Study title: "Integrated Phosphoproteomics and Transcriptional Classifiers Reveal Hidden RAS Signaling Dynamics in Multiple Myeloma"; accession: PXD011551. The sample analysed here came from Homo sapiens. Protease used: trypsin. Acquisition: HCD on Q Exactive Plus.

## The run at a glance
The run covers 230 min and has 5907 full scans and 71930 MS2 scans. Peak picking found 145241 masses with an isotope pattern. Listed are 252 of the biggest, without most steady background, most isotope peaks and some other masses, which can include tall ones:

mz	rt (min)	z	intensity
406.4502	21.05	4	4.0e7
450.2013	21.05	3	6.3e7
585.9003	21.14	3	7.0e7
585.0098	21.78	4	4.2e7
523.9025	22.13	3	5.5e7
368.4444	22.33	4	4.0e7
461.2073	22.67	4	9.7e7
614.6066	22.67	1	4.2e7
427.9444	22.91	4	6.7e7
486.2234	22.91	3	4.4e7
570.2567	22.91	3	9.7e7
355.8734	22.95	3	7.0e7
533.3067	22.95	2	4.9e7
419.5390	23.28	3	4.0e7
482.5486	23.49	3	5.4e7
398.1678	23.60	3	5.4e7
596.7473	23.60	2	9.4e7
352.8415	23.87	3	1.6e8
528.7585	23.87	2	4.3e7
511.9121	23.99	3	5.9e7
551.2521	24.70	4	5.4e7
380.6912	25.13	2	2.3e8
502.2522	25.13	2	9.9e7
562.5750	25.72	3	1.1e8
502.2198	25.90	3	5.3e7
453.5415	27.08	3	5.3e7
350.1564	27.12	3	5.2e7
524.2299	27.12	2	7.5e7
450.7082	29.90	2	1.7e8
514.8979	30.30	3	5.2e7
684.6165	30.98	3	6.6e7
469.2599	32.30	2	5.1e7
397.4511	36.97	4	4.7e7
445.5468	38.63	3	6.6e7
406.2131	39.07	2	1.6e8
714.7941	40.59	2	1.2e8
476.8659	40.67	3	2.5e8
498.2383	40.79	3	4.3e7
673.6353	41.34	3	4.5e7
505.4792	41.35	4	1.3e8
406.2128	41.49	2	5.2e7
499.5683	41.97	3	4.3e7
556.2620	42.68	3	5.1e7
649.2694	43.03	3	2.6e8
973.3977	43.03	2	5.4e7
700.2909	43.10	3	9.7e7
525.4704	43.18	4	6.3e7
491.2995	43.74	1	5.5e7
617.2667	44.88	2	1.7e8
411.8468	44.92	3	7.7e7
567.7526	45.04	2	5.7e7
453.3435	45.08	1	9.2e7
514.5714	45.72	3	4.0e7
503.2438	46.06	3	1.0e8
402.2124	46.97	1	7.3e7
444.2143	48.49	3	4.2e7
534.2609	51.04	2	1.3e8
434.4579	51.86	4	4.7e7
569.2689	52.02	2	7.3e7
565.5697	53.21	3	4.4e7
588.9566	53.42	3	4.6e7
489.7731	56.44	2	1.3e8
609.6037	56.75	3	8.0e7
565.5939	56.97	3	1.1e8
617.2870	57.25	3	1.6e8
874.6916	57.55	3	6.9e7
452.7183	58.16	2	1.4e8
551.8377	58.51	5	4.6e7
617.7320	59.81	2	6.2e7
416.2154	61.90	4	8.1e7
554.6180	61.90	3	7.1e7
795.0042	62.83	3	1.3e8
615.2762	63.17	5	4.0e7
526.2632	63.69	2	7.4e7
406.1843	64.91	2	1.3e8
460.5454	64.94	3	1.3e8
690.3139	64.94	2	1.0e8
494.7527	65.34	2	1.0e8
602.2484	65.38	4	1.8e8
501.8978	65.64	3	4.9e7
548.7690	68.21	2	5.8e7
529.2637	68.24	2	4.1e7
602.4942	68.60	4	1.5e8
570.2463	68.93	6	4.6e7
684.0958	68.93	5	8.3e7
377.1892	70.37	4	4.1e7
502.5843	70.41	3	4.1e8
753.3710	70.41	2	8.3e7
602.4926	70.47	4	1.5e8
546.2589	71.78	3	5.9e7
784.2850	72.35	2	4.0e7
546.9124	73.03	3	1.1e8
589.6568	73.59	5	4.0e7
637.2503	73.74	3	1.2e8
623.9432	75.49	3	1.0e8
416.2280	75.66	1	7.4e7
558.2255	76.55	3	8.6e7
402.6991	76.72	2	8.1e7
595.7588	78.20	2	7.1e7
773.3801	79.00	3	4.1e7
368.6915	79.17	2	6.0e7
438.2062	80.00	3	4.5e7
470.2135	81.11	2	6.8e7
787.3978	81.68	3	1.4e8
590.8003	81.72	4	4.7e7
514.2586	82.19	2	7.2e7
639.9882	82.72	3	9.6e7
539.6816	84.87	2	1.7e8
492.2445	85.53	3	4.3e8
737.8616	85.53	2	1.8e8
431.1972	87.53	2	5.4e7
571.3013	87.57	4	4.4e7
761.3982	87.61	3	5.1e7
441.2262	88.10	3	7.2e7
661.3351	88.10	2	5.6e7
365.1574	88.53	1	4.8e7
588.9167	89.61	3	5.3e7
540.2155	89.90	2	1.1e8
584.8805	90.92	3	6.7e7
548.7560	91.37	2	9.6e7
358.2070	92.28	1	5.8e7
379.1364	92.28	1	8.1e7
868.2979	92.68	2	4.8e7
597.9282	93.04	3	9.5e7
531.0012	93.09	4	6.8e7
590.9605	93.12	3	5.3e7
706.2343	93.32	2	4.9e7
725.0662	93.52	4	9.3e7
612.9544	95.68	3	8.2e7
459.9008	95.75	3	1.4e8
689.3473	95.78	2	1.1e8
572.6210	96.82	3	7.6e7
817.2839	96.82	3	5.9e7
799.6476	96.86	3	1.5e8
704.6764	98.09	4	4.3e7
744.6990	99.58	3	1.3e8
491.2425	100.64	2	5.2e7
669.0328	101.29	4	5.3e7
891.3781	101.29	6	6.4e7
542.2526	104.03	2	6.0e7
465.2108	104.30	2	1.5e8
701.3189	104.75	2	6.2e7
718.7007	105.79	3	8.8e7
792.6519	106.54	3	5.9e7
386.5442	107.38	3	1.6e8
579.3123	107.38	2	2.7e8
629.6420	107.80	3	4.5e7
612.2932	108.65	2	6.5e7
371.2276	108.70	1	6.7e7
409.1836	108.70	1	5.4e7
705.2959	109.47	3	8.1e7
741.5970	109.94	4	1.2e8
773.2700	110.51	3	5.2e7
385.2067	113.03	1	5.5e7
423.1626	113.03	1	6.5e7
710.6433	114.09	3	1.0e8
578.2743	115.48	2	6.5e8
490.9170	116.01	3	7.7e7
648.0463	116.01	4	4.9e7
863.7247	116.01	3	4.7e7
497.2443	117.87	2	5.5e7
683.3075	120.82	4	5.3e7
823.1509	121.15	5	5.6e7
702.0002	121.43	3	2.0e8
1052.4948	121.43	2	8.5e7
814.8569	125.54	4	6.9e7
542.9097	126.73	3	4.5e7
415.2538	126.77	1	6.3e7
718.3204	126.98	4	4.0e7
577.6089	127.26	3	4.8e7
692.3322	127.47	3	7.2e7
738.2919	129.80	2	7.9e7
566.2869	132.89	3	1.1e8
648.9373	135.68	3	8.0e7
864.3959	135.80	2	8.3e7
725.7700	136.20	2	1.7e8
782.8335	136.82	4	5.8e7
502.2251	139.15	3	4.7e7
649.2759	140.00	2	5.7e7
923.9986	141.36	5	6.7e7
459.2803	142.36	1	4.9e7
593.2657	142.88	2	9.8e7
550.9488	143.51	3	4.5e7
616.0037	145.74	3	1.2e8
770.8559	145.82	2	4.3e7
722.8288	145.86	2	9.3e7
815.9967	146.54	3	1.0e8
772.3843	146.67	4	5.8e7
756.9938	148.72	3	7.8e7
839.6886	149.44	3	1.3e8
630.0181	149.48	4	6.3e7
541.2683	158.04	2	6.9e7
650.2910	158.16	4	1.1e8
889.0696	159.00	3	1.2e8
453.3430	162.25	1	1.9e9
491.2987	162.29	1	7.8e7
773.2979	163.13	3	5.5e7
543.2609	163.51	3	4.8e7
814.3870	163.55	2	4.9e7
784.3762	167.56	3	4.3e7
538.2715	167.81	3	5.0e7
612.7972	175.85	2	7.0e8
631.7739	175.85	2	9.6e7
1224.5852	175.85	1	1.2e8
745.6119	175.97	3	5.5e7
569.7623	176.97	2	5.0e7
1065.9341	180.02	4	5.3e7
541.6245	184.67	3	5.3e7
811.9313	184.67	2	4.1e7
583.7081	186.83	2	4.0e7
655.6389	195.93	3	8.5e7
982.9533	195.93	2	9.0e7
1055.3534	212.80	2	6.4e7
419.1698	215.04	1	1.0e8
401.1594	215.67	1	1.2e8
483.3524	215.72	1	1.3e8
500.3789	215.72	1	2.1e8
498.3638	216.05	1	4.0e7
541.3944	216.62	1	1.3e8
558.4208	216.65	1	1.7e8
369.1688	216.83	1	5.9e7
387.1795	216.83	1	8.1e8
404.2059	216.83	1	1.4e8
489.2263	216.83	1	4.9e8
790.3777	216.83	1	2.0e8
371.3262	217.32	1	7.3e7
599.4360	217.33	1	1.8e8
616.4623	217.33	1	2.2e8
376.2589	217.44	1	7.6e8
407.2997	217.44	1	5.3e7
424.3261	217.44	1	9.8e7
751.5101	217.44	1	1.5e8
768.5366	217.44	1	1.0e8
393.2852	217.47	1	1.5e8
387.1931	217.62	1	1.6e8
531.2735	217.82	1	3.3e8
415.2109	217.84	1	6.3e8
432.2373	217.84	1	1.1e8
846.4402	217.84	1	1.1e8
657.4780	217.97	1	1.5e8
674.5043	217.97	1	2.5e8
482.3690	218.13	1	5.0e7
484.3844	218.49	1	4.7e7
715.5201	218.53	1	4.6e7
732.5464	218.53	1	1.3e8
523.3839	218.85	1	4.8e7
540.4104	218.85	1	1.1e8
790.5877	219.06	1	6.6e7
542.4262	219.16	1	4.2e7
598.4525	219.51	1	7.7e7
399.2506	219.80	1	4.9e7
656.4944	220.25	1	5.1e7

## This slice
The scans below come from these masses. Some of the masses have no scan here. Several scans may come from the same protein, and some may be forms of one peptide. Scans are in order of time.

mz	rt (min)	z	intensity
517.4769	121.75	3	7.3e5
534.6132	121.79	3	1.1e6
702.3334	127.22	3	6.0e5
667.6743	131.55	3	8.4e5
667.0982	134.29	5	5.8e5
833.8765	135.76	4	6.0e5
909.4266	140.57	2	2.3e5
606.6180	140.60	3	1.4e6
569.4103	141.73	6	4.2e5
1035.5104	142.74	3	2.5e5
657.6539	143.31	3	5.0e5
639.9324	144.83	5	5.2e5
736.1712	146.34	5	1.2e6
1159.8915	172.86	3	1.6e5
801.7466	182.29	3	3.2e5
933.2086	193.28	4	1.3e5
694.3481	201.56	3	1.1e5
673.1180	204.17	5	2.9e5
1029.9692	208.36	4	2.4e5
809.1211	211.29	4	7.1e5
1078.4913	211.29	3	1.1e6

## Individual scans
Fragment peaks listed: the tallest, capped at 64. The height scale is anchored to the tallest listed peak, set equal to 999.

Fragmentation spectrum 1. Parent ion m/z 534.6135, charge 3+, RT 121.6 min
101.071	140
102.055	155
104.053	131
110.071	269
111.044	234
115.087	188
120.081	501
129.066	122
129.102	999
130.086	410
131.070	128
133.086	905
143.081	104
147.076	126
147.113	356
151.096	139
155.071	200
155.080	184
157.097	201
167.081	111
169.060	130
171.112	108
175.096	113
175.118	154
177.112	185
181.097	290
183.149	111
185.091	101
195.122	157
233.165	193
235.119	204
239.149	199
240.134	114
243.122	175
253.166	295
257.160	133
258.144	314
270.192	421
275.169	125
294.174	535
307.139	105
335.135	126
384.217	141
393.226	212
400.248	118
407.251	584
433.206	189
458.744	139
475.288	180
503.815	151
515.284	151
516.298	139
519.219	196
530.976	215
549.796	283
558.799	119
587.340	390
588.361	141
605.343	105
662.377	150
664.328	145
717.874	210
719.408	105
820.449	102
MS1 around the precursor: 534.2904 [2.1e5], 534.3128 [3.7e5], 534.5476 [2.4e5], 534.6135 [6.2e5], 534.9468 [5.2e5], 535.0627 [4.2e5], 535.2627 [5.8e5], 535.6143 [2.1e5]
Top candidate: LRHPT(ph)PTMLSIQK
Conf.: 95%
Source protein: Transcription elongation regulator 1 (TCERG1, O14776)
Peak annotations: y1 +K = 147.113 | y2 +Q = 275.169 | y4 +SI = 475.288 | y5 +L = 588.361 | y6 +M = 719.408 | y7 +T = 820.449 | b2 +LR = 270.192 | b3 +H = 407.251 | b11++ = 664.328 | y1-H2O = 129.102 | y1-NH3 = 130.086 | y2-H2O = 257.160 | y2-NH3 = 258.144 | b2-NH3 = 253.166 | b3-H2O++ = 195.122 | b5-H3PO4 = 587.340 | b5-H3PO4++ = 294.174 | b7-H3PO4++ = 393.226 | b7-H2O++ = 433.206 | b8-H3PO4++ = 458.744 | b9-H3PO4++ = 515.284 | b10-H3PO4++ = 558.799 | Imm-Q = 101.071 | Imm-M = 104.053 | Imm-H = 110.071

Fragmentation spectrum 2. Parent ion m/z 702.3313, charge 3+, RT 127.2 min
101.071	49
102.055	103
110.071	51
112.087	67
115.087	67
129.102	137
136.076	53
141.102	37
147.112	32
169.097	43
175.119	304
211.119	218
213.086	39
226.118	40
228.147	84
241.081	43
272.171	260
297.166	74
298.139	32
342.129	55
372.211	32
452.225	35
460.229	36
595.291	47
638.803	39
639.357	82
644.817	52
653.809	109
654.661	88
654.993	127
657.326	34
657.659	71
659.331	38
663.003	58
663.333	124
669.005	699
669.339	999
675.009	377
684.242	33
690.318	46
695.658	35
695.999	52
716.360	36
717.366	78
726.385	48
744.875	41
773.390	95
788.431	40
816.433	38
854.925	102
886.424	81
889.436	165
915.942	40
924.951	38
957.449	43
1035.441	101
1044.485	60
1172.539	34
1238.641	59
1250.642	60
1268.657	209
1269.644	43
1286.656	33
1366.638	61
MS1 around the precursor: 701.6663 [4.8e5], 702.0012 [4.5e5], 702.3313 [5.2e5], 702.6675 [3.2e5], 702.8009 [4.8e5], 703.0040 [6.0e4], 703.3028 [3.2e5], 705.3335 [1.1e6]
Top candidate: ARS(ph)YGSLVQSAC(cam)SPVRER with an M+2 precursor
Conf.: 99%
Source protein: LysM and putative peptidoglycan-binding domain-containing protein 1 (LYSMD1, Q96S90)
Peak annotations: y1 +R = 175.119 | y6++ = 372.211 | y7++ +C(cam) = 452.225 | y10++ +QSA = 595.291 | y11++ +V = 644.817 | y13++ +SL = 744.875 | y14++ +G = 773.390 | y15++ +Y = 854.925 | b2 +AR = 228.147 | y5-NH3 = 639.357 | y6-NH3 = 726.385 | y7-NH3 = 886.424 | y8-NH3 = 957.449 | y9-NH3 = 1044.485 | y10-NH3 = 1172.539 | y16-H3PO4++ = 889.436 | b2-NH3 = 211.119 | b3-H3PO4 = 297.166 | b4-H3PO4 = 460.229 | b6-H2O = 684.242 | b7-H3PO4 = 717.366 | b8-H3PO4 = 816.433 | b17-H3PO4++ = 915.942 | p-H3PO4+++ = 669.005 | p-H2O+++ = 695.658 | p-NH3+++ = 695.999 | Imm-Q = 101.071 | Imm-E = 102.055 | Imm-R-NH3 = 112.087 | Imm-Y = 136.076 | p-H3PO4+++ isotope = 669.339

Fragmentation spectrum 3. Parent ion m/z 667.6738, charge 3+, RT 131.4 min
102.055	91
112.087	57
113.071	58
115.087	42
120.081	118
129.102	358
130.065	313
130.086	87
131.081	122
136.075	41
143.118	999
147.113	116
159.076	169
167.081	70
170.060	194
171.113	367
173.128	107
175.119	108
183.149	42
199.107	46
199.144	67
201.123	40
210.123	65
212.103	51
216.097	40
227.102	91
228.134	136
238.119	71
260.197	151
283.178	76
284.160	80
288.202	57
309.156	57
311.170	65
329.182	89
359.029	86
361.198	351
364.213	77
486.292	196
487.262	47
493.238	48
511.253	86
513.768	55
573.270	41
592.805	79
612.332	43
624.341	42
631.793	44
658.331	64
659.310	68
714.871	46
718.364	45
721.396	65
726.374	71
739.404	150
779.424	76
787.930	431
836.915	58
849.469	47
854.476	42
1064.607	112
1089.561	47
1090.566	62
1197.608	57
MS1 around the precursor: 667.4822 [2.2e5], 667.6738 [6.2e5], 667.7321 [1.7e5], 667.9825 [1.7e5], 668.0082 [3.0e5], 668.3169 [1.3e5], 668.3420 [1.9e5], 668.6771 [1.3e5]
Top candidate: GIGTPPNTTPIKNGS(ph)PEIK
Conf.: 98%
Source protein: Histone-lysine N-methyltransferase NSD2 (NSD2, O96028)
Peak annotations: y1 +K = 147.113 | y2 +I = 260.197 | y4 +PE = 486.292 | y15++ = 836.915 | b2 +GI = 171.113 | b3 +G = 228.134 | b4 +T = 329.182 | y1-H2O = 129.102 | y1-NH3 = 130.086 | y6-H3PO4 = 612.332 | y7-H3PO4 = 726.374 | y8-H3PO4 = 854.476 | y10-H3PO4 = 1064.607 | y14-H3PO4++ = 739.404 | y15-H3PO4++ = 787.930 | b3-H2O = 210.123 | b4-H2O = 311.170 | a2 = 143.118 | internal GT-CO = 131.081 | internal GT = 159.076 | internal TP = 199.107 | internal PN = 212.103 | internal NT = 216.097 | internal PE = 227.102 | internal PPN = 309.156 | internal PPNTT = 511.253 | Imm-E = 102.055

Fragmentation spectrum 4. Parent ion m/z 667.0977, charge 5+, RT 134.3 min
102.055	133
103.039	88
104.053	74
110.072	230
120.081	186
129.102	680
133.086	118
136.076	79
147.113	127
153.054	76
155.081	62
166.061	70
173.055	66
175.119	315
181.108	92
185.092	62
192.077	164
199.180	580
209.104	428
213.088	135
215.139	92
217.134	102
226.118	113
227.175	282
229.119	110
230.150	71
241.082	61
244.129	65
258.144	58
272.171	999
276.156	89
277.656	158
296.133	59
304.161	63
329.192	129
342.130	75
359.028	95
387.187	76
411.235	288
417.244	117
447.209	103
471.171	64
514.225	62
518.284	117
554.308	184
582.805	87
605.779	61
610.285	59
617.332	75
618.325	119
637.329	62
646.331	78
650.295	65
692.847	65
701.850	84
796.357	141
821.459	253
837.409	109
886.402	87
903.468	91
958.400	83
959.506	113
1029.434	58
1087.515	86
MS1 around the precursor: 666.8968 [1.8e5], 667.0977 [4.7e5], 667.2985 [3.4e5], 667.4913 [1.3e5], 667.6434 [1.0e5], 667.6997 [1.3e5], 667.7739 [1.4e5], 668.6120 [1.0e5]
Top candidate: AHSEKDQPPFGDSDDSVEADKSS(ph)PGIHLER with an M+1 precursor
Conf.: 55%
Alternative assignments: AHSEKDQPPFGDSDDSVEADKS(ph)SPGIHLER with an M+1 precursor, probability 15%; AHSEKDQPPFGDSDDS(ph)VEADKSSPGIHLER with an M+1 precursor, probability 5%; AHSEKDQPPFGDS(ph)DDSVEADKSSPGIHLER with an M+1 precursor, probability 5%
Source protein: Mediator of DNA damage checkpoint protein 1 (MDC1, Q14676)
Peak annotations, taking the likeliest candidate: y1 +R = 175.119 | y2 +E = 304.161 | y3 +L = 417.244 | y4 +H = 554.308 | y4++ = 277.656 | y7 +PGI = 821.459 | y7++ = 411.235 | b2 +AH = 209.104 | b3 +S = 296.133 | b7 = 796.357 | b8++ +P = 447.209 | y12-H3PO4++ = 646.331 | b6-H2O = 650.295 | a2 = 181.108 | internal SVEA = 387.187 | internal PPFGD = 514.225 | Imm-E = 102.055 | Imm-H = 110.072 | Imm-F = 120.081

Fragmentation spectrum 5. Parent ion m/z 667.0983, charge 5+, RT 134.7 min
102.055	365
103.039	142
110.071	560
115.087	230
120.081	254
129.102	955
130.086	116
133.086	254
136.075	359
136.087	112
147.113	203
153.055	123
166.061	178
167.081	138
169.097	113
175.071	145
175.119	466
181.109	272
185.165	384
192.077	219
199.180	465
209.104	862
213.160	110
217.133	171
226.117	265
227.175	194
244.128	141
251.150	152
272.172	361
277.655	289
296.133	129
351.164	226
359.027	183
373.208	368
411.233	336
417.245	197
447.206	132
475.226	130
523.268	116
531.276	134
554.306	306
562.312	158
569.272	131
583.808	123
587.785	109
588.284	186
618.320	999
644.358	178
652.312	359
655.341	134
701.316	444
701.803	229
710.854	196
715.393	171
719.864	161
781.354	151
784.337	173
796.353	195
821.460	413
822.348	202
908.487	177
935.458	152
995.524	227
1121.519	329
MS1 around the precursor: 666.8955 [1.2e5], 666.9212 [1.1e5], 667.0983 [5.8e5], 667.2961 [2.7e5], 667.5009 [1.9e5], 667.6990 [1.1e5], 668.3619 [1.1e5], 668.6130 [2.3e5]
Top candidate: AHSEKDQPPFGDS(ph)DDSVEADKSSPGIHLER with an M+1 precursor
Conf.: 50%
Alternative assignments: AHSEKDQPPFGDSDDS(ph)VEADKSSPGIHLER with an M+1 precursor, probability 40%
Source protein: Mediator of DNA damage checkpoint protein 1 (MDC1, Q14676)
Peak annotations, taking the likeliest candidate: y1 +R = 175.119 | y3 +LE = 417.245 | y4 +H = 554.306 | y4++ = 277.655 | y7 +PGI = 821.460 | y7++ = 411.233 | y8 +S = 908.487 | y9 +S = 995.524 | y10++ +K = 562.312 | y12++ +AD = 655.341 | y13++ +E = 719.864 | b2 +AH = 209.104 | b3 +S = 296.133 | b7 = 796.353 | b8++ +P = 447.206 | b10++ +PF = 569.272 | y13-H2O++ = 710.854 | a2 = 181.109 | Imm-E = 102.055 | Imm-H = 110.071 | Imm-F = 120.081

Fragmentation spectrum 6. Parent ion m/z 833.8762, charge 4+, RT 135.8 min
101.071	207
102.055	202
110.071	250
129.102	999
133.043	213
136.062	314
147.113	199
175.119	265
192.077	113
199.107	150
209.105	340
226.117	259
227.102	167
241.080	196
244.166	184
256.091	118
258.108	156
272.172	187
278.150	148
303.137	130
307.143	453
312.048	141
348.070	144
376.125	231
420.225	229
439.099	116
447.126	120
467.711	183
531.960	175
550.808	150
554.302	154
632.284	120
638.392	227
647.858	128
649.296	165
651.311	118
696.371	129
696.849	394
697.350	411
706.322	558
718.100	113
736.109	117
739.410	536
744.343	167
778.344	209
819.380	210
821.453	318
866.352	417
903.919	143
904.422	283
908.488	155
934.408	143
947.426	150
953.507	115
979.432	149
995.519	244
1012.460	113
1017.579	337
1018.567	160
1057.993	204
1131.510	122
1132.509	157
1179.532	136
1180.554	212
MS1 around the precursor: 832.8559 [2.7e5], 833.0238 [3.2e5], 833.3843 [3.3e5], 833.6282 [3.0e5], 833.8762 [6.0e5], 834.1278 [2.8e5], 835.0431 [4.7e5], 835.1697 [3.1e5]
Top candidate: AHS(ph)EKDQPPFGDSDDSVEADKSSPGIHLER with an M+2 precursor
Conf.: 85%
Source protein: Mediator of DNA damage checkpoint protein 1 (MDC1, Q14676)
Peak annotations: y1 +R = 175.119 | y4 +HLE = 554.302 | y7 +PGI = 821.453 | y8 +S = 908.488 | y9 +S = 995.519 | y22++ = 1179.532 | b2 +AH = 209.105 | b7-H3PO4 = 778.344 | Imm-Q = 101.071 | Imm-E = 102.055 | Imm-H = 110.071

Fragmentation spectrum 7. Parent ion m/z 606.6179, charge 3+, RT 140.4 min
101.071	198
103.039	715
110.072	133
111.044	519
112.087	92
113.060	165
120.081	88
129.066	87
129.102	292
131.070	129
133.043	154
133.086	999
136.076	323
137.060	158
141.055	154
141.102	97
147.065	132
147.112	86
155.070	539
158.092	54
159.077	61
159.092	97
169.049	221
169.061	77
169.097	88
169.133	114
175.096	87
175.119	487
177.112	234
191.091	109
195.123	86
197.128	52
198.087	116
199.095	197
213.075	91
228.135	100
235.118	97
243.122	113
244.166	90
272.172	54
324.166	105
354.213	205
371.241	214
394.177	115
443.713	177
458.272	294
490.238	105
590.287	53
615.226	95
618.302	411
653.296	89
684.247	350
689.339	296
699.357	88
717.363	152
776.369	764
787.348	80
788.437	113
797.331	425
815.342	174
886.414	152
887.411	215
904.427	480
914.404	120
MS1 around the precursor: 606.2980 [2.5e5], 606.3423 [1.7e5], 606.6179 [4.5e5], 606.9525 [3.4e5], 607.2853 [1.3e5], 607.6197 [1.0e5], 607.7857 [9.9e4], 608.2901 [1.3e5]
Top candidate: ARS(ph)YGSLVQSAC(cam)SPVR
Conf.: 95%
Source protein: LysM and putative peptidoglycan-binding domain-containing protein 1 (LYSMD1, Q96S90)
Peak annotations: y1 +R = 175.119 | y3 +PV = 371.241 | y4 +S = 458.272 | y5 +C(cam) = 618.302 | y6 +A = 689.339 | y7 +S = 776.369 | y8 +Q = 904.427 | b5 = 615.226 | b7 +SL = 815.342 | b8 +V = 914.404 | y1-NH3 = 158.092 | y3-NH3 = 354.213 | y8-H2O = 886.414 | y8-NH3 = 887.411 | y8-H2O++ = 443.713 | b6-H2O = 684.247 | b7-H3PO4 = 717.363 | b7-H2O = 797.331 | a7 = 787.348 | internal SA = 159.077 | internal PV-CO = 169.133 | internal PV = 197.128 | internal VQ = 228.135 | Imm-Q = 101.071 | Imm-R-NH3 = 112.087 | Imm-C(cam) = 133.043 | Imm-Y = 136.076

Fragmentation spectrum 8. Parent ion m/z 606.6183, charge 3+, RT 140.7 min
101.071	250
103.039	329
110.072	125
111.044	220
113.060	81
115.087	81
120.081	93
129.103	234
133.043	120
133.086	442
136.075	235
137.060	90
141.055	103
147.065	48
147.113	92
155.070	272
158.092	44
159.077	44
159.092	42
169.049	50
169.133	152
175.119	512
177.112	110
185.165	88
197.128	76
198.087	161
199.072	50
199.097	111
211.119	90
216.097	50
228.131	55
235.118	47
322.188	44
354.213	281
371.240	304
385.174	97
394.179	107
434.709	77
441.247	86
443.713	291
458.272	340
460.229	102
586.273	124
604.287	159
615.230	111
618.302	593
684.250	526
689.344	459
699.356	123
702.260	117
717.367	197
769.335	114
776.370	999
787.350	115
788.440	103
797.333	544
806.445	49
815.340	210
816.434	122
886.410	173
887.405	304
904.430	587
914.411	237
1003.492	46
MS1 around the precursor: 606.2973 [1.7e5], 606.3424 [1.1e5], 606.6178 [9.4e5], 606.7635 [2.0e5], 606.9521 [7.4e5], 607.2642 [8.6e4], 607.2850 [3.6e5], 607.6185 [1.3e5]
The same precursor as scan 7 and at about the same time. Recurring here: scan 7's b8, y1, y3, y4, y5, y6, y7 and y8.
Top candidate: ARS(ph)YGSLVQSAC(cam)SPVR
Conf.: 99%
Source protein: LysM and putative peptidoglycan-binding domain-containing protein 1 (LYSMD1, Q96S90)
Peak annotations: y1 +R = 175.119 | y3 +PV = 371.240 | y4 +S = 458.272 | y5 +C(cam) = 618.302 | y6 +A = 689.344 | y7 +S = 776.370 | y8 +Q = 904.430 | y9 +V = 1003.492 | b5 = 615.230 | b6 +S = 702.260 | b7 +L = 815.340 | b8 +V = 914.411 | y1-NH3 = 158.092 | y3-NH3 = 354.213 | y4-NH3 = 441.247 | y8-NH3 = 887.405 | y8-H2O++ = 443.713 | b2-NH3 = 211.119 | b4-H3PO4 = 460.229 | b6-H3PO4 = 604.287 | b6-H2O = 684.250 | b7-H3PO4 = 717.367 | b7-H2O = 797.333 | b8-H3PO4 = 816.434 | a7 = 787.350 | internal SA = 159.077 | internal PV-CO = 169.133 | internal PV = 197.128 | internal QS-H2O = 198.087 | internal QS = 216.097 | Imm-Q = 101.071 | Imm-C(cam) = 133.043 | Imm-Y = 136.075

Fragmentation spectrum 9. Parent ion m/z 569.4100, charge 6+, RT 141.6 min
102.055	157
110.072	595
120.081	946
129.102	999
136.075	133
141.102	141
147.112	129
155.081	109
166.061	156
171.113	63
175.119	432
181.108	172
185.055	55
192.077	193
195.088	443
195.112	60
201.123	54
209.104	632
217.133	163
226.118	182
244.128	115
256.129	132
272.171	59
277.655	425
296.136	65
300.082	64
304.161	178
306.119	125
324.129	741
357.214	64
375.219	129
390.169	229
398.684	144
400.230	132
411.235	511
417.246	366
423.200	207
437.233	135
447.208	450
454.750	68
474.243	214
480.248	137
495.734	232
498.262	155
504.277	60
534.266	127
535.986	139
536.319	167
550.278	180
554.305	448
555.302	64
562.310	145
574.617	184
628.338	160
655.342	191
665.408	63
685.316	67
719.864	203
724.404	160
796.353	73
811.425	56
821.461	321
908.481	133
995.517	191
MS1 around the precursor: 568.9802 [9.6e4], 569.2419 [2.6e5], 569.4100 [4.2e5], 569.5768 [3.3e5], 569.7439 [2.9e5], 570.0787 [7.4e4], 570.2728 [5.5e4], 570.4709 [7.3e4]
Top candidate: AHSEKDQPPFGDS(ph)DDS(ph)VEADKSSPGIHLER with an M+1 precursor
Conf.: 99%
Source protein: Mediator of DNA damage checkpoint protein 1 (MDC1, Q14676)
Peak annotations: y1 +R = 175.119 | y2 +E = 304.161 | y3 +L = 417.246 | y4 +H = 554.305 | y4++ = 277.655 | y6 +GI = 724.404 | y7 +P = 821.461 | y7++ = 411.235 | y8 +S = 908.481 | y8++ = 454.750 | y9 +S = 995.517 | y9++ = 498.262 | y10++ +K = 562.310 | y10+++ = 375.219 | y12++ +AD = 655.342 | y12+++ = 437.233 | y13++ +E = 719.864 | y13+++ = 480.248 | b2 +AH = 209.104 | b3 +S = 296.136 | b7 = 796.353 | b7++ = 398.684 | b8++ +P = 447.208 | b9++ +P = 495.734 | b7-NH3++ = 390.169 | a2 = 181.108 | internal PG = 155.081 | internal GI = 171.113 | internal PP = 195.112 | internal QP = 226.118 | internal KD = 244.128 | Imm-E = 102.055 | Imm-H = 110.072 | Imm-F = 120.081

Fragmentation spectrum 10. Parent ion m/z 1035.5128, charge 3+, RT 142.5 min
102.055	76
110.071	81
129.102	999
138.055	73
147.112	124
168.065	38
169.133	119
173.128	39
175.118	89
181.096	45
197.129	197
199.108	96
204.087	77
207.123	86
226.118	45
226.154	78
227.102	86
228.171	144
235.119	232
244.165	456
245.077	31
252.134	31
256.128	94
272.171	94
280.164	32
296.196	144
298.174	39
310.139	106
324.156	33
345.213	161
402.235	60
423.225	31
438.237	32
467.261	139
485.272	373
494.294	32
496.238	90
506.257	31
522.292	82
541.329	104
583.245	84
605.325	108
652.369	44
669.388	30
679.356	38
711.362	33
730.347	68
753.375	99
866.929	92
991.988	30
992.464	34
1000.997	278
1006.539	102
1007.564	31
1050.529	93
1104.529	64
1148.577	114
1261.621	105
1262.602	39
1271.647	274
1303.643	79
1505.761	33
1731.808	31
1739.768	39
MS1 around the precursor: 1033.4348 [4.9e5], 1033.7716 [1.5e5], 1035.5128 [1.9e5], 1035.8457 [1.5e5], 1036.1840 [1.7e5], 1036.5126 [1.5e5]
Top candidate: SSVKT(ph)PEPVVPTAPEPHPTTSTDQPVTPK
Conf.: 60%
Alternative assignments: S(ph)SVKTPEPVVPTAPEPHPTTSTDQPVTPK, probability 20%; SS(ph)VKTPEPVVPTAPEPHPTTSTDQPVTPK, probability 10%
Source protein: Mediator of DNA damage checkpoint protein 1 (MDC1, Q14676)
Peak annotations, taking the likeliest candidate: y1 +K = 147.112 | y2 +P = 244.165 | y3 +T = 345.213 | y5 +PV = 541.329 | y6 +Q = 669.388 | y12 = 1271.647 | y14 +PH = 1505.761 | y14++ = 753.375 | y19++ = 1000.997 | y20++ +V = 1050.529 | y22++ +PV = 1148.577 | y24++ +PE = 1261.621 | b4 = 402.235 | b5 +T(ph) = 583.245 | b10 = 1104.529 | y1-H2O = 129.102 | y2-H2O = 226.154 | y6-NH3 = 652.369 | y19-H2O++ = 991.988 | b3-H2O = 256.128 | b5-H3PO4 = 485.272 | b7-H3PO4 = 711.362 | b10-H3PO4 = 1006.539 | internal PV-CO = 169.133 | internal PT-H2O = 181.096 | internal PV = 197.129 | internal PT = 199.108 | internal PH-CO = 207.123 | internal QP = 226.118 | internal PE = 227.102 | internal VK = 228.171 | internal PH = 235.119 | internal VPT-H2O = 280.164 | internal PVV = 296.196 | internal VPT = 298.174 | internal PEP = 324.156 | internal PEPV = 423.225 | internal PVVPT = 494.294 | internal PTAPE = 496.238 | internal PEPVV = 522.292 | Imm-E = 102.055 | Imm-H = 110.071

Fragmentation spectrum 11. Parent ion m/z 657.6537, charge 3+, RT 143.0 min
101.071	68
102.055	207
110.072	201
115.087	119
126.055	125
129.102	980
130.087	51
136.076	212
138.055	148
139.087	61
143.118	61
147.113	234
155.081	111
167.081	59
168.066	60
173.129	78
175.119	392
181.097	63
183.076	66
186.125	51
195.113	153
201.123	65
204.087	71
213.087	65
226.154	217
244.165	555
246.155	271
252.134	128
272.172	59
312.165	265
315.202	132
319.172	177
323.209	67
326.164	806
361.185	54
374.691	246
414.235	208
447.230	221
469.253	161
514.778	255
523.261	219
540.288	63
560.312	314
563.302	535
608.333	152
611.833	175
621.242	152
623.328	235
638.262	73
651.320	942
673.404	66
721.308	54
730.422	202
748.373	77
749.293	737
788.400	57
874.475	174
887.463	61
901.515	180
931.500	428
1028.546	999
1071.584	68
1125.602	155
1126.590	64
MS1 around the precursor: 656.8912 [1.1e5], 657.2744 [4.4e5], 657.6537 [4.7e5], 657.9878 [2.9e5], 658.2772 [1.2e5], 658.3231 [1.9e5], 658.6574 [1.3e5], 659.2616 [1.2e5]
Top candidate: (ac)-AS(ph)PSRQPPPGGSGLLQGSR
Conf.: 90%
Alternative assignments: (ac)-ASPS(ph)RQPPPGGSGLLQGSR, probability 10%
Source protein: LysM and putative peptidoglycan-binding domain-containing protein 1 (LYSMD1, Q96S90)
Peak annotations, taking the likeliest candidate: y1 +R = 175.119 | y3 +GS = 319.172 | y4 +Q = 447.230 | y5 +L = 560.312 | y6 +L = 673.404 | y7 +G = 730.422 | y9 +GS = 874.475 | y10 +G = 931.500 | y11 +P = 1028.546 | y11++ = 514.778 | y12 +P = 1125.602 | y12++ = 563.302 | y13++ +P = 611.833 | b5 = 621.242 | b6 +Q = 749.293 | b2-H3PO4 = 183.076 | b5-H3PO4 = 523.261 | b6-H3PO4 = 651.320 | b6-H3PO4++ = 326.164 | b7-H3PO4 = 748.373 | b7-H3PO4++ = 374.691 | a6 = 721.308 | internal PG = 155.081 | internal PP = 195.113 | internal PPG = 252.134 | internal PSRQ = 469.253 | Imm-Q = 101.071

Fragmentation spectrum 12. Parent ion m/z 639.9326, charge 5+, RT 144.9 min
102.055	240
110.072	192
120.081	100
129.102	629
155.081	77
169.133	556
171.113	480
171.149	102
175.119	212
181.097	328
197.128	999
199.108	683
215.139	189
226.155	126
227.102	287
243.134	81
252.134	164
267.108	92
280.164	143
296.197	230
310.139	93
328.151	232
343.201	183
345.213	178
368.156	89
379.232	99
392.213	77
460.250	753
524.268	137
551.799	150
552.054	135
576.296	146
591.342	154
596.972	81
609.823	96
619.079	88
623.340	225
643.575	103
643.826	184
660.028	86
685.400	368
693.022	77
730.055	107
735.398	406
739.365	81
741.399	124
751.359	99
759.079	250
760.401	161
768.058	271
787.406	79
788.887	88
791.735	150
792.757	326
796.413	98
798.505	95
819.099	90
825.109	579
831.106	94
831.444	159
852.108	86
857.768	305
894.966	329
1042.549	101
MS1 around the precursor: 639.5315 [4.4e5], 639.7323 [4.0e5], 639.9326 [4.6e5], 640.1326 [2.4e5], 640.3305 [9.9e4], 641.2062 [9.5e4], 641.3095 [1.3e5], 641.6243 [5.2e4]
Top candidate: TPEPVVPTAPELRPSTSTDRPVT(ph)PKPTSR with an M+2 precursor
Conf.: 35%
Alternative assignments: TPEPVVPT(ph)APELRPSTSTDRPVTPKPTSR with an M+2 precursor, probability 25%; TPEPVVPTAPELRPS(ph)TSTDRPVTPKPTSR with an M+2 precursor, probability 10%; TPEPVVPTAPELRPSTS(ph)TDRPVTPKPTSR with an M+2 precursor, probability 10%
Source protein: Mediator of DNA damage checkpoint protein 1 (MDC1, Q14676), if the peptide is right
Peak annotations, taking the likeliest candidate: y1 +R = 175.119 | y4 +PTS = 460.250 | y6 +PK = 685.400 | y6++ = 343.201 | y10++ = 609.823 | y20+++ = 768.058 | y21+++ +A = 791.735 | y23+++ +PT = 857.768 | b2 +TP = 199.108 | b3 +E = 328.151 | b5 +PV = 524.268 | b6 +V = 623.340 | b2-H2O = 181.097 | b3-H2O = 310.139 | a2 = 171.113 | internal PVV = 296.197 | Imm-E = 102.055

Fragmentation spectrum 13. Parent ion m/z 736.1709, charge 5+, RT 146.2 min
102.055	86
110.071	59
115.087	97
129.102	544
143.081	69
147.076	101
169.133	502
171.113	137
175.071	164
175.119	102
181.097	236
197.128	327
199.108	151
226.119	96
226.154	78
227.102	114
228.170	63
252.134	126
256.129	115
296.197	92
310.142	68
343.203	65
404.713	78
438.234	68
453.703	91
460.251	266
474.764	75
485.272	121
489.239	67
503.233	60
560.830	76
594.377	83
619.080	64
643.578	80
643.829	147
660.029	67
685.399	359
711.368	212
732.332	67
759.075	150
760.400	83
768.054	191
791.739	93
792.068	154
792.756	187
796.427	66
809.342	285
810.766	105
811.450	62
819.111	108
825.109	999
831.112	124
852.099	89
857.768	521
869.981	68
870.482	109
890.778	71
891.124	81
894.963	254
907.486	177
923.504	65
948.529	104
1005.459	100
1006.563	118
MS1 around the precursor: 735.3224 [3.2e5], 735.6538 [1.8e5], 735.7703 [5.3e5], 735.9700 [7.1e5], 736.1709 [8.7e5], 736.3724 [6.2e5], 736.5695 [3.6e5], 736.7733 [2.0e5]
Top candidate: SSVKT(ph)PEPVVPTAPELRPSTSTDRPVT(ph)PKPTSR with an M+2 precursor
Conf.: 50%
Alternative assignments: SSVKT(ph)PEPVVPT(ph)APELRPSTSTDRPVTPKPTSR with an M+2 precursor, probability 10%; SSVKT(ph)PEPVVPTAPELRPS(ph)TSTDRPVTPKPTSR with an M+2 precursor, probability 10%; SSVKT(ph)PEPVVPTAPELRPSTS(ph)TDRPVTPKPTSR with an M+2 precursor, probability 5%
Source protein: Mediator of DNA damage checkpoint protein 1 (MDC1, Q14676), if the peptide is right
Peak annotations, taking the likeliest candidate: y1 +R = 175.119 | y4 +PTS = 460.251 | y6 +PK = 685.399 | y6++ = 343.203 | y20+++ = 768.054 | y21+++ +A = 791.739 | y23+++ +PT = 857.768 | y24+++ +V = 890.778 | b2 +SS = 175.071 | b7 = 809.342 | b8++ +P = 453.703 | b9 +V = 1005.459 | b9++ = 503.233 | y10-H3PO4++ = 560.830 | b3-H2O = 256.129 | b5-H3PO4 = 485.272 | b7-H3PO4 = 711.368 | b8-H3PO4++ = 404.713 | b9-H3PO4 = 907.486 | b10-H3PO4 = 1006.563 | a2 = 147.076 | internal PVV = 296.197 | Imm-E = 102.055 | y21+++ isotope = 792.068

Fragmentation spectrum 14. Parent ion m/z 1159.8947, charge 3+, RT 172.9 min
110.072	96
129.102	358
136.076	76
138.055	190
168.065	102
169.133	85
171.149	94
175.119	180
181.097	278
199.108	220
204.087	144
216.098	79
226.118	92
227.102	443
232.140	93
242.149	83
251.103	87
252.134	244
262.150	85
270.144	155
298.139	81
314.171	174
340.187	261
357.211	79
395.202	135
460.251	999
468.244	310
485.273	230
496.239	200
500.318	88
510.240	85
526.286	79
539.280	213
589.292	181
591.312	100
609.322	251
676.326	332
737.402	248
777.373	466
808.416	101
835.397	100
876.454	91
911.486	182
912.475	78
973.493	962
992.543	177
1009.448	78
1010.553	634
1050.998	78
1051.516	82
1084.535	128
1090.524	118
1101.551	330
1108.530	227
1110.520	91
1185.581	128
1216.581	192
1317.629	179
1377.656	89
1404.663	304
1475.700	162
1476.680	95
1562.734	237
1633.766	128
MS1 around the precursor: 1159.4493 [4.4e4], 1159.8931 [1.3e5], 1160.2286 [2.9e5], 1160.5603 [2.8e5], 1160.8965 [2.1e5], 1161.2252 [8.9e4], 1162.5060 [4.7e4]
Top candidate: SSVKT(ph)PETVVPTAPELQASASTDQPVTSEPTSR
Conf.: 60%
Alternative assignments: SS(ph)VKTPETVVPTAPELQASASTDQPVTSEPTSR, probability 20%; S(ph)SVKTPETVVPTAPELQASASTDQPVTSEPTSR, probability 15%
Source protein: Mediator of DNA damage checkpoint protein 1 (MDC1, Q14676)
Peak annotations, taking the likeliest candidate: y1 +R = 175.119 | y2 +S = 262.150 | y4 +PT = 460.251 | y5 +E = 589.292 | y6 +S = 676.326 | y7 +T = 777.373 | y8 +V = 876.454 | y9 +P = 973.493 | y10 +Q = 1101.551 | y11 +D = 1216.581 | y12 +T = 1317.629 | y13 +S = 1404.663 | y14 +A = 1475.700 | y15 +S = 1562.734 | y16 +A = 1633.766 | y20++ = 1050.998 | y23++ +PTA = 1185.581 | b9 = 1009.448 | b10 +V = 1108.530 | b13 +PTA = 1377.656 | y10-NH3 = 1084.535 | b5-H3PO4 = 485.273 | b9-H3PO4 = 911.486 | b10-H3PO4 = 1010.553 | b10-H2O = 1090.524 | internal PT-H2O = 181.097 | internal PT = 199.108 | internal QP = 226.118 | internal PE = 227.102 | internal LQ = 242.149 | internal PTA-H2O = 252.134 | internal PTA = 270.144 | internal APE = 298.139 | internal PEL = 340.187 | internal PELQ = 468.244 | internal PTAPE = 496.239 | internal PETVV = 526.286 | internal PELQA = 539.280 | internal PTAPEL = 609.322

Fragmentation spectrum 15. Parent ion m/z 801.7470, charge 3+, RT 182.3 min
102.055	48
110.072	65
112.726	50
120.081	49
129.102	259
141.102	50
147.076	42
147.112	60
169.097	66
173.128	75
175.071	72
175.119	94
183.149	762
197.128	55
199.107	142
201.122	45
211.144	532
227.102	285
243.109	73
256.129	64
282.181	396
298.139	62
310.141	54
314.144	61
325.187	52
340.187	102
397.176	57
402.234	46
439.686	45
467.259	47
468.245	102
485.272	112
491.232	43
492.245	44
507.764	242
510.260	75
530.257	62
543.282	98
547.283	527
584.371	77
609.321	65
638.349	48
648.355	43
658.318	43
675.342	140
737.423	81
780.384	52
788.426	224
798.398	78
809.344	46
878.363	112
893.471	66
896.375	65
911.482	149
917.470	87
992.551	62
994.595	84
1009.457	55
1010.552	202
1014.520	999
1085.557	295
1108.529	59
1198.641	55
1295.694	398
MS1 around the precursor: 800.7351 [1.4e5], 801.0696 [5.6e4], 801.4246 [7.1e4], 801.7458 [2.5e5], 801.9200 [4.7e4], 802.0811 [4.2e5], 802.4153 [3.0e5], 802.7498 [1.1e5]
Top candidate: SSVKT(ph)PESIVPIAPELQPSTSR
Conf.: 95%
Source protein: Mediator of DNA damage checkpoint protein 1 (MDC1, Q14676)
Peak annotations: y1 +R = 175.119 | y5 = 547.283 | y6 +Q = 675.342 | y7 +L = 788.426 | y8 +E = 917.470 | y9 +P = 1014.520 | y9++ = 507.764 | y10 +A = 1085.557 | y10++ = 543.282 | y11 +I = 1198.641 | y12 +P = 1295.694 | y12++ = 648.355 | b2 +SS = 175.071 | b4 +VK = 402.234 | b7 +T(ph)PE = 809.344 | b8 +S = 896.375 | b9 +I = 1009.457 | b10 +V = 1108.529 | y5-NH3 = 530.257 | y6-NH3 = 658.318 | b3-H2O = 256.129 | b5-H3PO4 = 485.272 | b8-H3PO4 = 798.398 | b8-H2O = 878.363 | b8-H2O++ = 439.686 | b9-H3PO4 = 911.482 | b10-H3PO4 = 1010.552 | a2 = 147.076 | internal AP-CO = 141.102 | internal AP = 169.097 | internal SI-CO = 173.128 | internal PI-CO = 183.149 | internal VP = 197.128 | internal PE-CO = 199.107 | internal SI = 201.122 | internal PI = 211.144 | internal PE = 227.102 | internal PIA = 282.181 | internal APE = 298.139 | internal PEL = 340.187 | internal PELQ = 468.245 | Imm-E = 102.055

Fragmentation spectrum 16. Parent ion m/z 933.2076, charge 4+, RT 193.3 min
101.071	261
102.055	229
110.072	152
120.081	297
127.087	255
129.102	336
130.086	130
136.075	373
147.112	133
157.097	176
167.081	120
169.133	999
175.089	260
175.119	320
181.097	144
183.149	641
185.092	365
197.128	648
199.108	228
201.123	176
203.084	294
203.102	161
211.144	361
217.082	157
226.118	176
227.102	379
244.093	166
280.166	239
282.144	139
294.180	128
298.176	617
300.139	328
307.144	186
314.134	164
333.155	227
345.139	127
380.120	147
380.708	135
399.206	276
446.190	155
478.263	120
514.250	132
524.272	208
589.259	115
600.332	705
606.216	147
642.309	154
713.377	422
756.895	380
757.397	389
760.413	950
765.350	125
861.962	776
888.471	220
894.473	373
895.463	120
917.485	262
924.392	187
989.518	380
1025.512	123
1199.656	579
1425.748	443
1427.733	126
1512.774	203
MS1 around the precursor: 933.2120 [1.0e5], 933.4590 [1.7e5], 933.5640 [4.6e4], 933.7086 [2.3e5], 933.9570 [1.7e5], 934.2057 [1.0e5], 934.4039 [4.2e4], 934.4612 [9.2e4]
Top candidate: AMPVPTTPEFQS(ph)PVTTDQPISPEPITQPSC(cam)IKR
Conf.: 45%
Alternative assignments: AMPVPTT(ph)PEFQSPVTTDQPISPEPITQPSC(cam)IKR, probability 25%; AMPVPTTPEFQSPVT(ph)TDQPISPEPITQPSC(cam)IKR, probability 5%; AMPVPTTPEFQSPVTT(ph)DQPISPEPITQPSC(cam)IKR, probability 5%
Source protein: Mediator of DNA damage checkpoint protein 1 (MDC1, Q14676)
Peak annotations, taking the likeliest candidate: y1 +R = 175.119 | y6 = 760.413 | y6++ = 380.708 | y7 +Q = 888.471 | y8 +T = 989.518 | y10 +PI = 1199.656 | y10++ = 600.332 | y12 +PE = 1425.748 | y12++ = 713.377 | y13 +S = 1512.774 | y13++ = 756.895 | y15++ +PI = 861.962 | b2 +AM = 203.084 | b3 +P = 300.139 | b4 +V = 399.206 | y16-NH3++ = 917.485 | y18-NH3++ = 1025.512 | a2 = 175.089 | internal VPT-H2O = 280.166 | internal PVP = 294.180 | internal VPT = 298.176 | internal SPE = 314.134 | internal TDQ = 345.139 | internal TTDQ = 446.190 | internal PVTTD = 514.250 | internal PISPE = 524.272 | internal PVTTDQ = 642.309 | Imm-Q = 101.071 | Imm-E = 102.055 | Imm-F = 120.081 | y13++ isotope = 757.397

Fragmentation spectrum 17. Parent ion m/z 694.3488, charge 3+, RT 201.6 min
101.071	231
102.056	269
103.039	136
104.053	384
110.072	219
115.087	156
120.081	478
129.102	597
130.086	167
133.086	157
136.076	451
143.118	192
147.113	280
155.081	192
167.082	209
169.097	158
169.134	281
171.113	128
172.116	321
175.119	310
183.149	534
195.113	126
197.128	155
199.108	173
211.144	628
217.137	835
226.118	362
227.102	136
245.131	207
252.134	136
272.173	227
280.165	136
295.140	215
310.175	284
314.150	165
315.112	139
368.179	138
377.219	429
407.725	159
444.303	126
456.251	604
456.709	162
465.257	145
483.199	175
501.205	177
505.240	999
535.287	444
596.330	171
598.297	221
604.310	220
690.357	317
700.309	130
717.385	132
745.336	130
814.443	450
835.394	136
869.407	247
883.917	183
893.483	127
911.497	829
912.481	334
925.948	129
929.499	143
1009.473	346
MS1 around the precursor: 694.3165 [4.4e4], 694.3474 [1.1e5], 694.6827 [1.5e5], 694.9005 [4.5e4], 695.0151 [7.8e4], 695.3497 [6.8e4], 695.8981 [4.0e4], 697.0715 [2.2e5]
Top candidate: MLSVC(cam)TAPLVPPLS(ph)PQYK
Conf.: 90%
Source protein: Uncharacterized protein C16orf86 (C16orf86, Q6ZW13)
Peak annotations: y1 +K = 147.113 | y2 +Y = 310.175 | y4 +PQ = 535.287 | y7++ +PLS(ph) = 456.709 | y8 +P = 1009.473 | y8++ = 505.240 | b2 +ML = 245.131 | y1-H2O = 129.102 | y1-NH3 = 130.086 | y5-H3PO4 = 604.310 | y6-H3PO4 = 717.385 | y7-H3PO4 = 814.443 | y7-H3PO4++ = 407.725 | y8-H3PO4 = 911.497 | y8-H3PO4++ = 456.251 | b3-H2O = 314.150 | b7-H2O = 745.336 | a2 = 217.137 | internal AP = 169.097 | internal VP-CO = 169.134 | internal PL-CO = 183.149 | internal PP = 195.113 | internal VP = 197.128 | internal PL = 211.144 | internal PQ = 226.118 | internal PPLS(ph)PQ = 700.309 | Imm-Q = 101.071 | Imm-M = 104.053 | Imm-Y = 136.076

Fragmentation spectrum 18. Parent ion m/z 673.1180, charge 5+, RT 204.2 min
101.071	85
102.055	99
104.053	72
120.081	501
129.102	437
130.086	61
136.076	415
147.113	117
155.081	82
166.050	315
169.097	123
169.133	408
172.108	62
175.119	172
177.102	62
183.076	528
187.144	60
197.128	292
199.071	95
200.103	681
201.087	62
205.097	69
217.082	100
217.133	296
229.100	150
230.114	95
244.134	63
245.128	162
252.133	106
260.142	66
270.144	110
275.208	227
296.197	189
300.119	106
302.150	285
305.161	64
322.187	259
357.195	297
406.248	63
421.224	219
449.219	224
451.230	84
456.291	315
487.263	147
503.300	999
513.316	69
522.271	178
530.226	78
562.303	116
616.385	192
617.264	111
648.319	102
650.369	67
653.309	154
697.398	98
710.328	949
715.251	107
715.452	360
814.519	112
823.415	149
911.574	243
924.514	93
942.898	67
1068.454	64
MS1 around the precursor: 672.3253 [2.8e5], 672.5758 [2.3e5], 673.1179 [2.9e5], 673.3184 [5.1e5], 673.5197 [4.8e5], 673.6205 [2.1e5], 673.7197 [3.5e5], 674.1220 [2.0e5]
Top candidate: AQPFGFIDS(ph)DTDAEEERIPAT(ph)PVVIPMKK
Conf.: 45%
Alternative assignments: AQPFGFIDS(ph)DT(ph)DAEEERIPATPVVIPMKK, probability 20%; AQPFGFIDSDT(ph)DAEEERIPAT(ph)PVVIPMKK, probability 20%
Source protein: Mediator of DNA damage checkpoint protein 1 (MDC1, Q14676)
Peak annotations, taking the likeliest candidate: y1 +K = 147.113 | y2 +K = 275.208 | y3 +M = 406.248 | y4 +P = 503.300 | y5 +I = 616.385 | y6 +V = 715.452 | y7 +V = 814.519 | y8 +P = 911.574 | y8++ = 456.291 | b2 +AQ = 200.103 | b6 = 648.319 | y1-H2O = 129.102 | y1-NH3 = 130.086 | b2-NH3 = 183.076 | a2 = 172.108 | internal PVV = 296.197 | internal PFG = 302.150 | internal PMK = 357.195 | internal PFGF = 449.219 | internal PFGFI = 562.303 | Imm-Q = 101.071 | Imm-E = 102.055 | Imm-M = 104.053 | Imm-F = 120.081

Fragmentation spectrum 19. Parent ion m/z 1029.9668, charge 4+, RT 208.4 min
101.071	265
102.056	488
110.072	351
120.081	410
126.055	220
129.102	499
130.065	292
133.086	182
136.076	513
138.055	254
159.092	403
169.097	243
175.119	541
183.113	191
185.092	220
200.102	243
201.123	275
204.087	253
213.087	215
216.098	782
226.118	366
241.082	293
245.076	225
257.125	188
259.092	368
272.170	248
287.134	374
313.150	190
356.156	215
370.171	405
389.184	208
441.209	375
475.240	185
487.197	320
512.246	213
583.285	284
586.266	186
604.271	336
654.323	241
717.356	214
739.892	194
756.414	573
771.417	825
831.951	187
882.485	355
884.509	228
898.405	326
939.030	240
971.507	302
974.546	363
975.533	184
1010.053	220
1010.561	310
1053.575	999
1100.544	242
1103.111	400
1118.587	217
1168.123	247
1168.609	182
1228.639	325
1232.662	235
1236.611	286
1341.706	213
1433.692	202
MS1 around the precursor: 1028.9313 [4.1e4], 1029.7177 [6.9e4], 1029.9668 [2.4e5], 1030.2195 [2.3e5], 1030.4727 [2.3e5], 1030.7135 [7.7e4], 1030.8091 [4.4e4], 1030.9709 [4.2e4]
Top candidate: SQASMVINS(ph)DT(ph)DDEEEVSAALTLAHLKESQPAIWNR with an M+1 precursor
Conf.: 90%
Source protein: Mediator of DNA damage checkpoint protein 1 (MDC1, Q14676)
Peak annotations: y1 +R = 175.119 | y3 +WN = 475.240 | y6 +PAI = 756.414 | y8 +SQ = 971.507 | y9 +E = 1100.544 | y10 +K = 1228.639 | y11 +L = 1341.706 | y12++ +H = 739.892 | y14++ +LA = 831.951 | y15++ +T = 882.485 | y16++ +L = 939.030 | y17++ +A = 974.546 | y18++ +A = 1010.053 | y19++ +S = 1053.575 | y20++ +V = 1103.111 | b2 +SQ = 216.098 | b3 +A = 287.134 | b6 +SMV = 604.271 | b7 +I = 717.356 | b4-H2O = 356.156 | b5-H2O = 487.197 | b6-H2O = 586.266 | internal PA = 169.097 | internal QA = 200.102 | internal QP = 226.118 | internal EE-H2O = 241.082 | internal DE = 245.076 | internal EE = 259.092 | internal SQP = 313.150 | internal ASMV = 389.184 | Imm-Q = 101.071 | Imm-E = 102.056 | Imm-H = 110.072 | Imm-W = 159.092 | y18++ isotope = 1010.561

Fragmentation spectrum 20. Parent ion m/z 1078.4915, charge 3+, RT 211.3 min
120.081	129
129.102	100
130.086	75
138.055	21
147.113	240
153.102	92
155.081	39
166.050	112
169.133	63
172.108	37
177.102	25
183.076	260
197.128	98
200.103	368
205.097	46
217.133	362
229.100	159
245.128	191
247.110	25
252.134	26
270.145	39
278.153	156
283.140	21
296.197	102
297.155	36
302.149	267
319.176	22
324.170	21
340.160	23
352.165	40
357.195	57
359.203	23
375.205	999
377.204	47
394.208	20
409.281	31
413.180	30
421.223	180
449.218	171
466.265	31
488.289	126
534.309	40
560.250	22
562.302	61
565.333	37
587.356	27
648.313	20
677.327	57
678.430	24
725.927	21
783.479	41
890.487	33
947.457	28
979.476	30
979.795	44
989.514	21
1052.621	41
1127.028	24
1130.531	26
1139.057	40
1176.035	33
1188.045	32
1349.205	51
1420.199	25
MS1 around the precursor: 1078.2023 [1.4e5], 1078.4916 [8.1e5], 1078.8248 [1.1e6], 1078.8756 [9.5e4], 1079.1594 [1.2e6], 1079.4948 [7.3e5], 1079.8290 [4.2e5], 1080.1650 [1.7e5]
Top candidate: AQPFGFIDS(ph)DT(ph)DAEEERIPATPVVIPMK
Conf.: 98%
Source protein: Mediator of DNA damage checkpoint protein 1 (MDC1, Q14676)
Peak annotations: y1 +K = 147.113 | y2 +M = 278.153 | y3 +P = 375.205 | y4 +I = 488.289 | y5 +V = 587.356 | y7 +PV = 783.479 | y10 +PAT = 1052.621 | y13++ +ERI = 725.927 | y16++ +AEE = 890.487 | b2 +AQ = 200.103 | b3 +P = 297.155 | b6 +FGF = 648.313 | y1-H2O = 129.102 | y1-NH3 = 130.086 | y3-H2O = 357.195 | y18-H3PO4++ = 989.514 | y20-H3PO4++ = 1130.531 | y21-H3PO4++ = 1188.045 | b2-NH3 = 183.076 | a2 = 172.108 | internal PV-CO = 169.133 | internal FG-CO = 177.102 | internal PV = 197.128 | internal FG = 205.097 | internal PF-CO = 217.133 | internal PM = 229.100 | internal PF = 245.128 | internal PAT-H2O = 252.134 | internal PAT = 270.145 | internal PVV = 296.197 | internal PFG = 302.149 | internal FGF = 352.165 | internal PVVI = 409.281 | internal PFGF = 449.218 | internal PATPV = 466.265 | internal PFGFI = 562.302 | internal PATPVV = 565.333 | internal PFGFID = 677.327 | Imm-F = 120.081

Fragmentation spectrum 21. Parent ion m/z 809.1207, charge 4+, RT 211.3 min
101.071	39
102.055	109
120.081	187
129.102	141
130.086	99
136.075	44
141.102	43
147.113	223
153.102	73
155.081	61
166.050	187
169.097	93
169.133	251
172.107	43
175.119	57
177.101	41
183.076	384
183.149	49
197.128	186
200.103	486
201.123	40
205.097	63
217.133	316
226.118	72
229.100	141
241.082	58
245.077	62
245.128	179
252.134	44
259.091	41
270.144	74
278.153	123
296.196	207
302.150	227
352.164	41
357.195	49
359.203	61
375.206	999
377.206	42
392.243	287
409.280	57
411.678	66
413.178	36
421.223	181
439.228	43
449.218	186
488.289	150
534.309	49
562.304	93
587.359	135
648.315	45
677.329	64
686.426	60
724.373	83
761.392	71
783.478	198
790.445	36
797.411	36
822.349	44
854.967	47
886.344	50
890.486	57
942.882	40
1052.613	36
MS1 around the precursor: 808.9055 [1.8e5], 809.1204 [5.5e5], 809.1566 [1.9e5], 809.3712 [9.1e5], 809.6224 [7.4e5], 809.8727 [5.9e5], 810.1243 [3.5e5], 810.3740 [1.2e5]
The same neutral mass as scan 20, in a different charge state and at about the same time. Shared peaks include scan 20's y1, y2, y3, y4, y5, y7, y10 and y16++.
Top candidate: AQPFGFIDS(ph)DT(ph)DAEEERIPATPVVIPMK
Conf.: 99%
Source protein: Mediator of DNA damage checkpoint protein 1 (MDC1, Q14676)
Peak annotations: y1 +K = 147.113 | y2 +M = 278.153 | y3 +P = 375.206 | y4 +I = 488.289 | y5 +V = 587.359 | y6 +V = 686.426 | y7 +P = 783.478 | y7++ = 392.243 | y10 +PAT = 1052.613 | y14++ = 790.445 | y15++ +E = 854.967 | y16++ +A = 890.486 | b2 +AQ = 200.103 | b6 = 648.315 | b7 +I = 761.392 | y1-H2O = 129.102 | y1-NH3 = 130.086 | y3-H2O = 357.195 | b2-NH3 = 183.076 | a2 = 172.107 | internal PA-CO = 141.102 | internal PA = 169.097 | internal PV-CO = 169.133 | internal FG-CO = 177.101 | internal PV = 197.128 | internal FG = 205.097 | internal PF-CO = 217.133 | internal QP = 226.118 | internal PM = 229.100 | internal EE-H2O = 241.082 | internal PF = 245.128 | internal PAT-H2O = 252.134 | internal EE = 259.091 | internal PAT = 270.144 | internal PVV = 296.196 | internal PFG = 302.150 | internal FGF = 352.164 | internal PVVI = 409.280 | internal PFGF = 449.218 | internal PFGFI = 562.304 | internal PFGFID = 677.329 | Imm-Q = 101.071 | Imm-E = 102.055 | Imm-F = 120.081

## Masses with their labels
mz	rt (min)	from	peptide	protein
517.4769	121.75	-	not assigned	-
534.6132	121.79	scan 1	LRHPT(ph)PTMLSIQK	TCERG1
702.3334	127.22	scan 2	ARS(ph)YGSLVQSAC(cam)SPVRER with an M+2 precursor	LYSMD1
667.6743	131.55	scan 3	GIGTPPNTTPIKNGS(ph)PEIK	NSD2
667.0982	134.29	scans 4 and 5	AHSEKDQPPFGDSDDSVEADKSS(ph)PGIHLER with an M+1 precursor (site uncertain)	MDC1
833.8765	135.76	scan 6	AHS(ph)EKDQPPFGDSDDSVEADKSSPGIHLER with an M+2 precursor	MDC1
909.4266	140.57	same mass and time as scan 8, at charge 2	ARS(ph)YGSLVQSAC(cam)SPVR	LYSMD1
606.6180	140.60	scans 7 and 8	ARS(ph)YGSLVQSAC(cam)SPVR	LYSMD1
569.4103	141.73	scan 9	AHSEKDQPPFGDS(ph)DDS(ph)VEADKSSPGIHLER with an M+1 precursor	MDC1
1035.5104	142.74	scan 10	SSVKT(ph)PEPVVPTAPEPHPTTSTDQPVTPK (site uncertain)	MDC1
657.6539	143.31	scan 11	(ac)-AS(ph)PSRQPPPGGSGLLQGSR (site uncertain)	LYSMD1
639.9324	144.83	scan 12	TPEPVVPTAPELRPSTSTDRPVT(ph)PKPTSR with an M+2 precursor (only a guess)	MDC1, if the peptide is right
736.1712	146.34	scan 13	SSVKT(ph)PEPVVPTAPELRPSTSTDRPVT(ph)PKPTSR with an M+2 precursor (only a guess)	MDC1, if the peptide is right
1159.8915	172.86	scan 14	SSVKT(ph)PETVVPTAPELQASASTDQPVTSEPTSR (site uncertain)	MDC1
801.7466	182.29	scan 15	SSVKT(ph)PESIVPIAPELQPSTSR	MDC1
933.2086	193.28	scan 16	AMPVPTTPEFQS(ph)PVTTDQPISPEPITQPSC(cam)IKR (site uncertain)	MDC1
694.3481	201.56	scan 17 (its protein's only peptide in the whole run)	MLSVC(cam)TAPLVPPLS(ph)PQYK	C16orf86 (rests on one peptide)
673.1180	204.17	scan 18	AQPFGFIDS(ph)DTDAEEERIPAT(ph)PVVIPMKK (site uncertain)	MDC1
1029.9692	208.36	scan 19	SQASMVINS(ph)DT(ph)DDEEEVSAALTLAHLKESQPAIWNR with an M+1 precursor	MDC1
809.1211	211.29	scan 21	AQPFGFIDS(ph)DT(ph)DAEEERIPATPVVIPMK	MDC1
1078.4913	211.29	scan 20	AQPFGFIDS(ph)DT(ph)DAEEERIPATPVVIPMK	MDC1

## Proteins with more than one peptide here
- Scans 2, 7, 8 and 11: 3 peptides of LysM and putative peptidoglycan-binding domain-containing protein 1 (LYSMD1, Q96S90). These scans cover residues 2-38 of its 227 residues.
- Scans 4, 5, 6, 9, 10, 14, 15, 16, 18, 19, 20 and 21: 8 peptides of Mediator of DNA damage checkpoint protein 1 (MDC1, Q14676). These scans cover residues 321-349, 394-429, 483-512, 1481-1513, 1563-1584, 1604-1632 and 1691-1723 of its 2089 residues. Scans 12 and 13 may belong here too.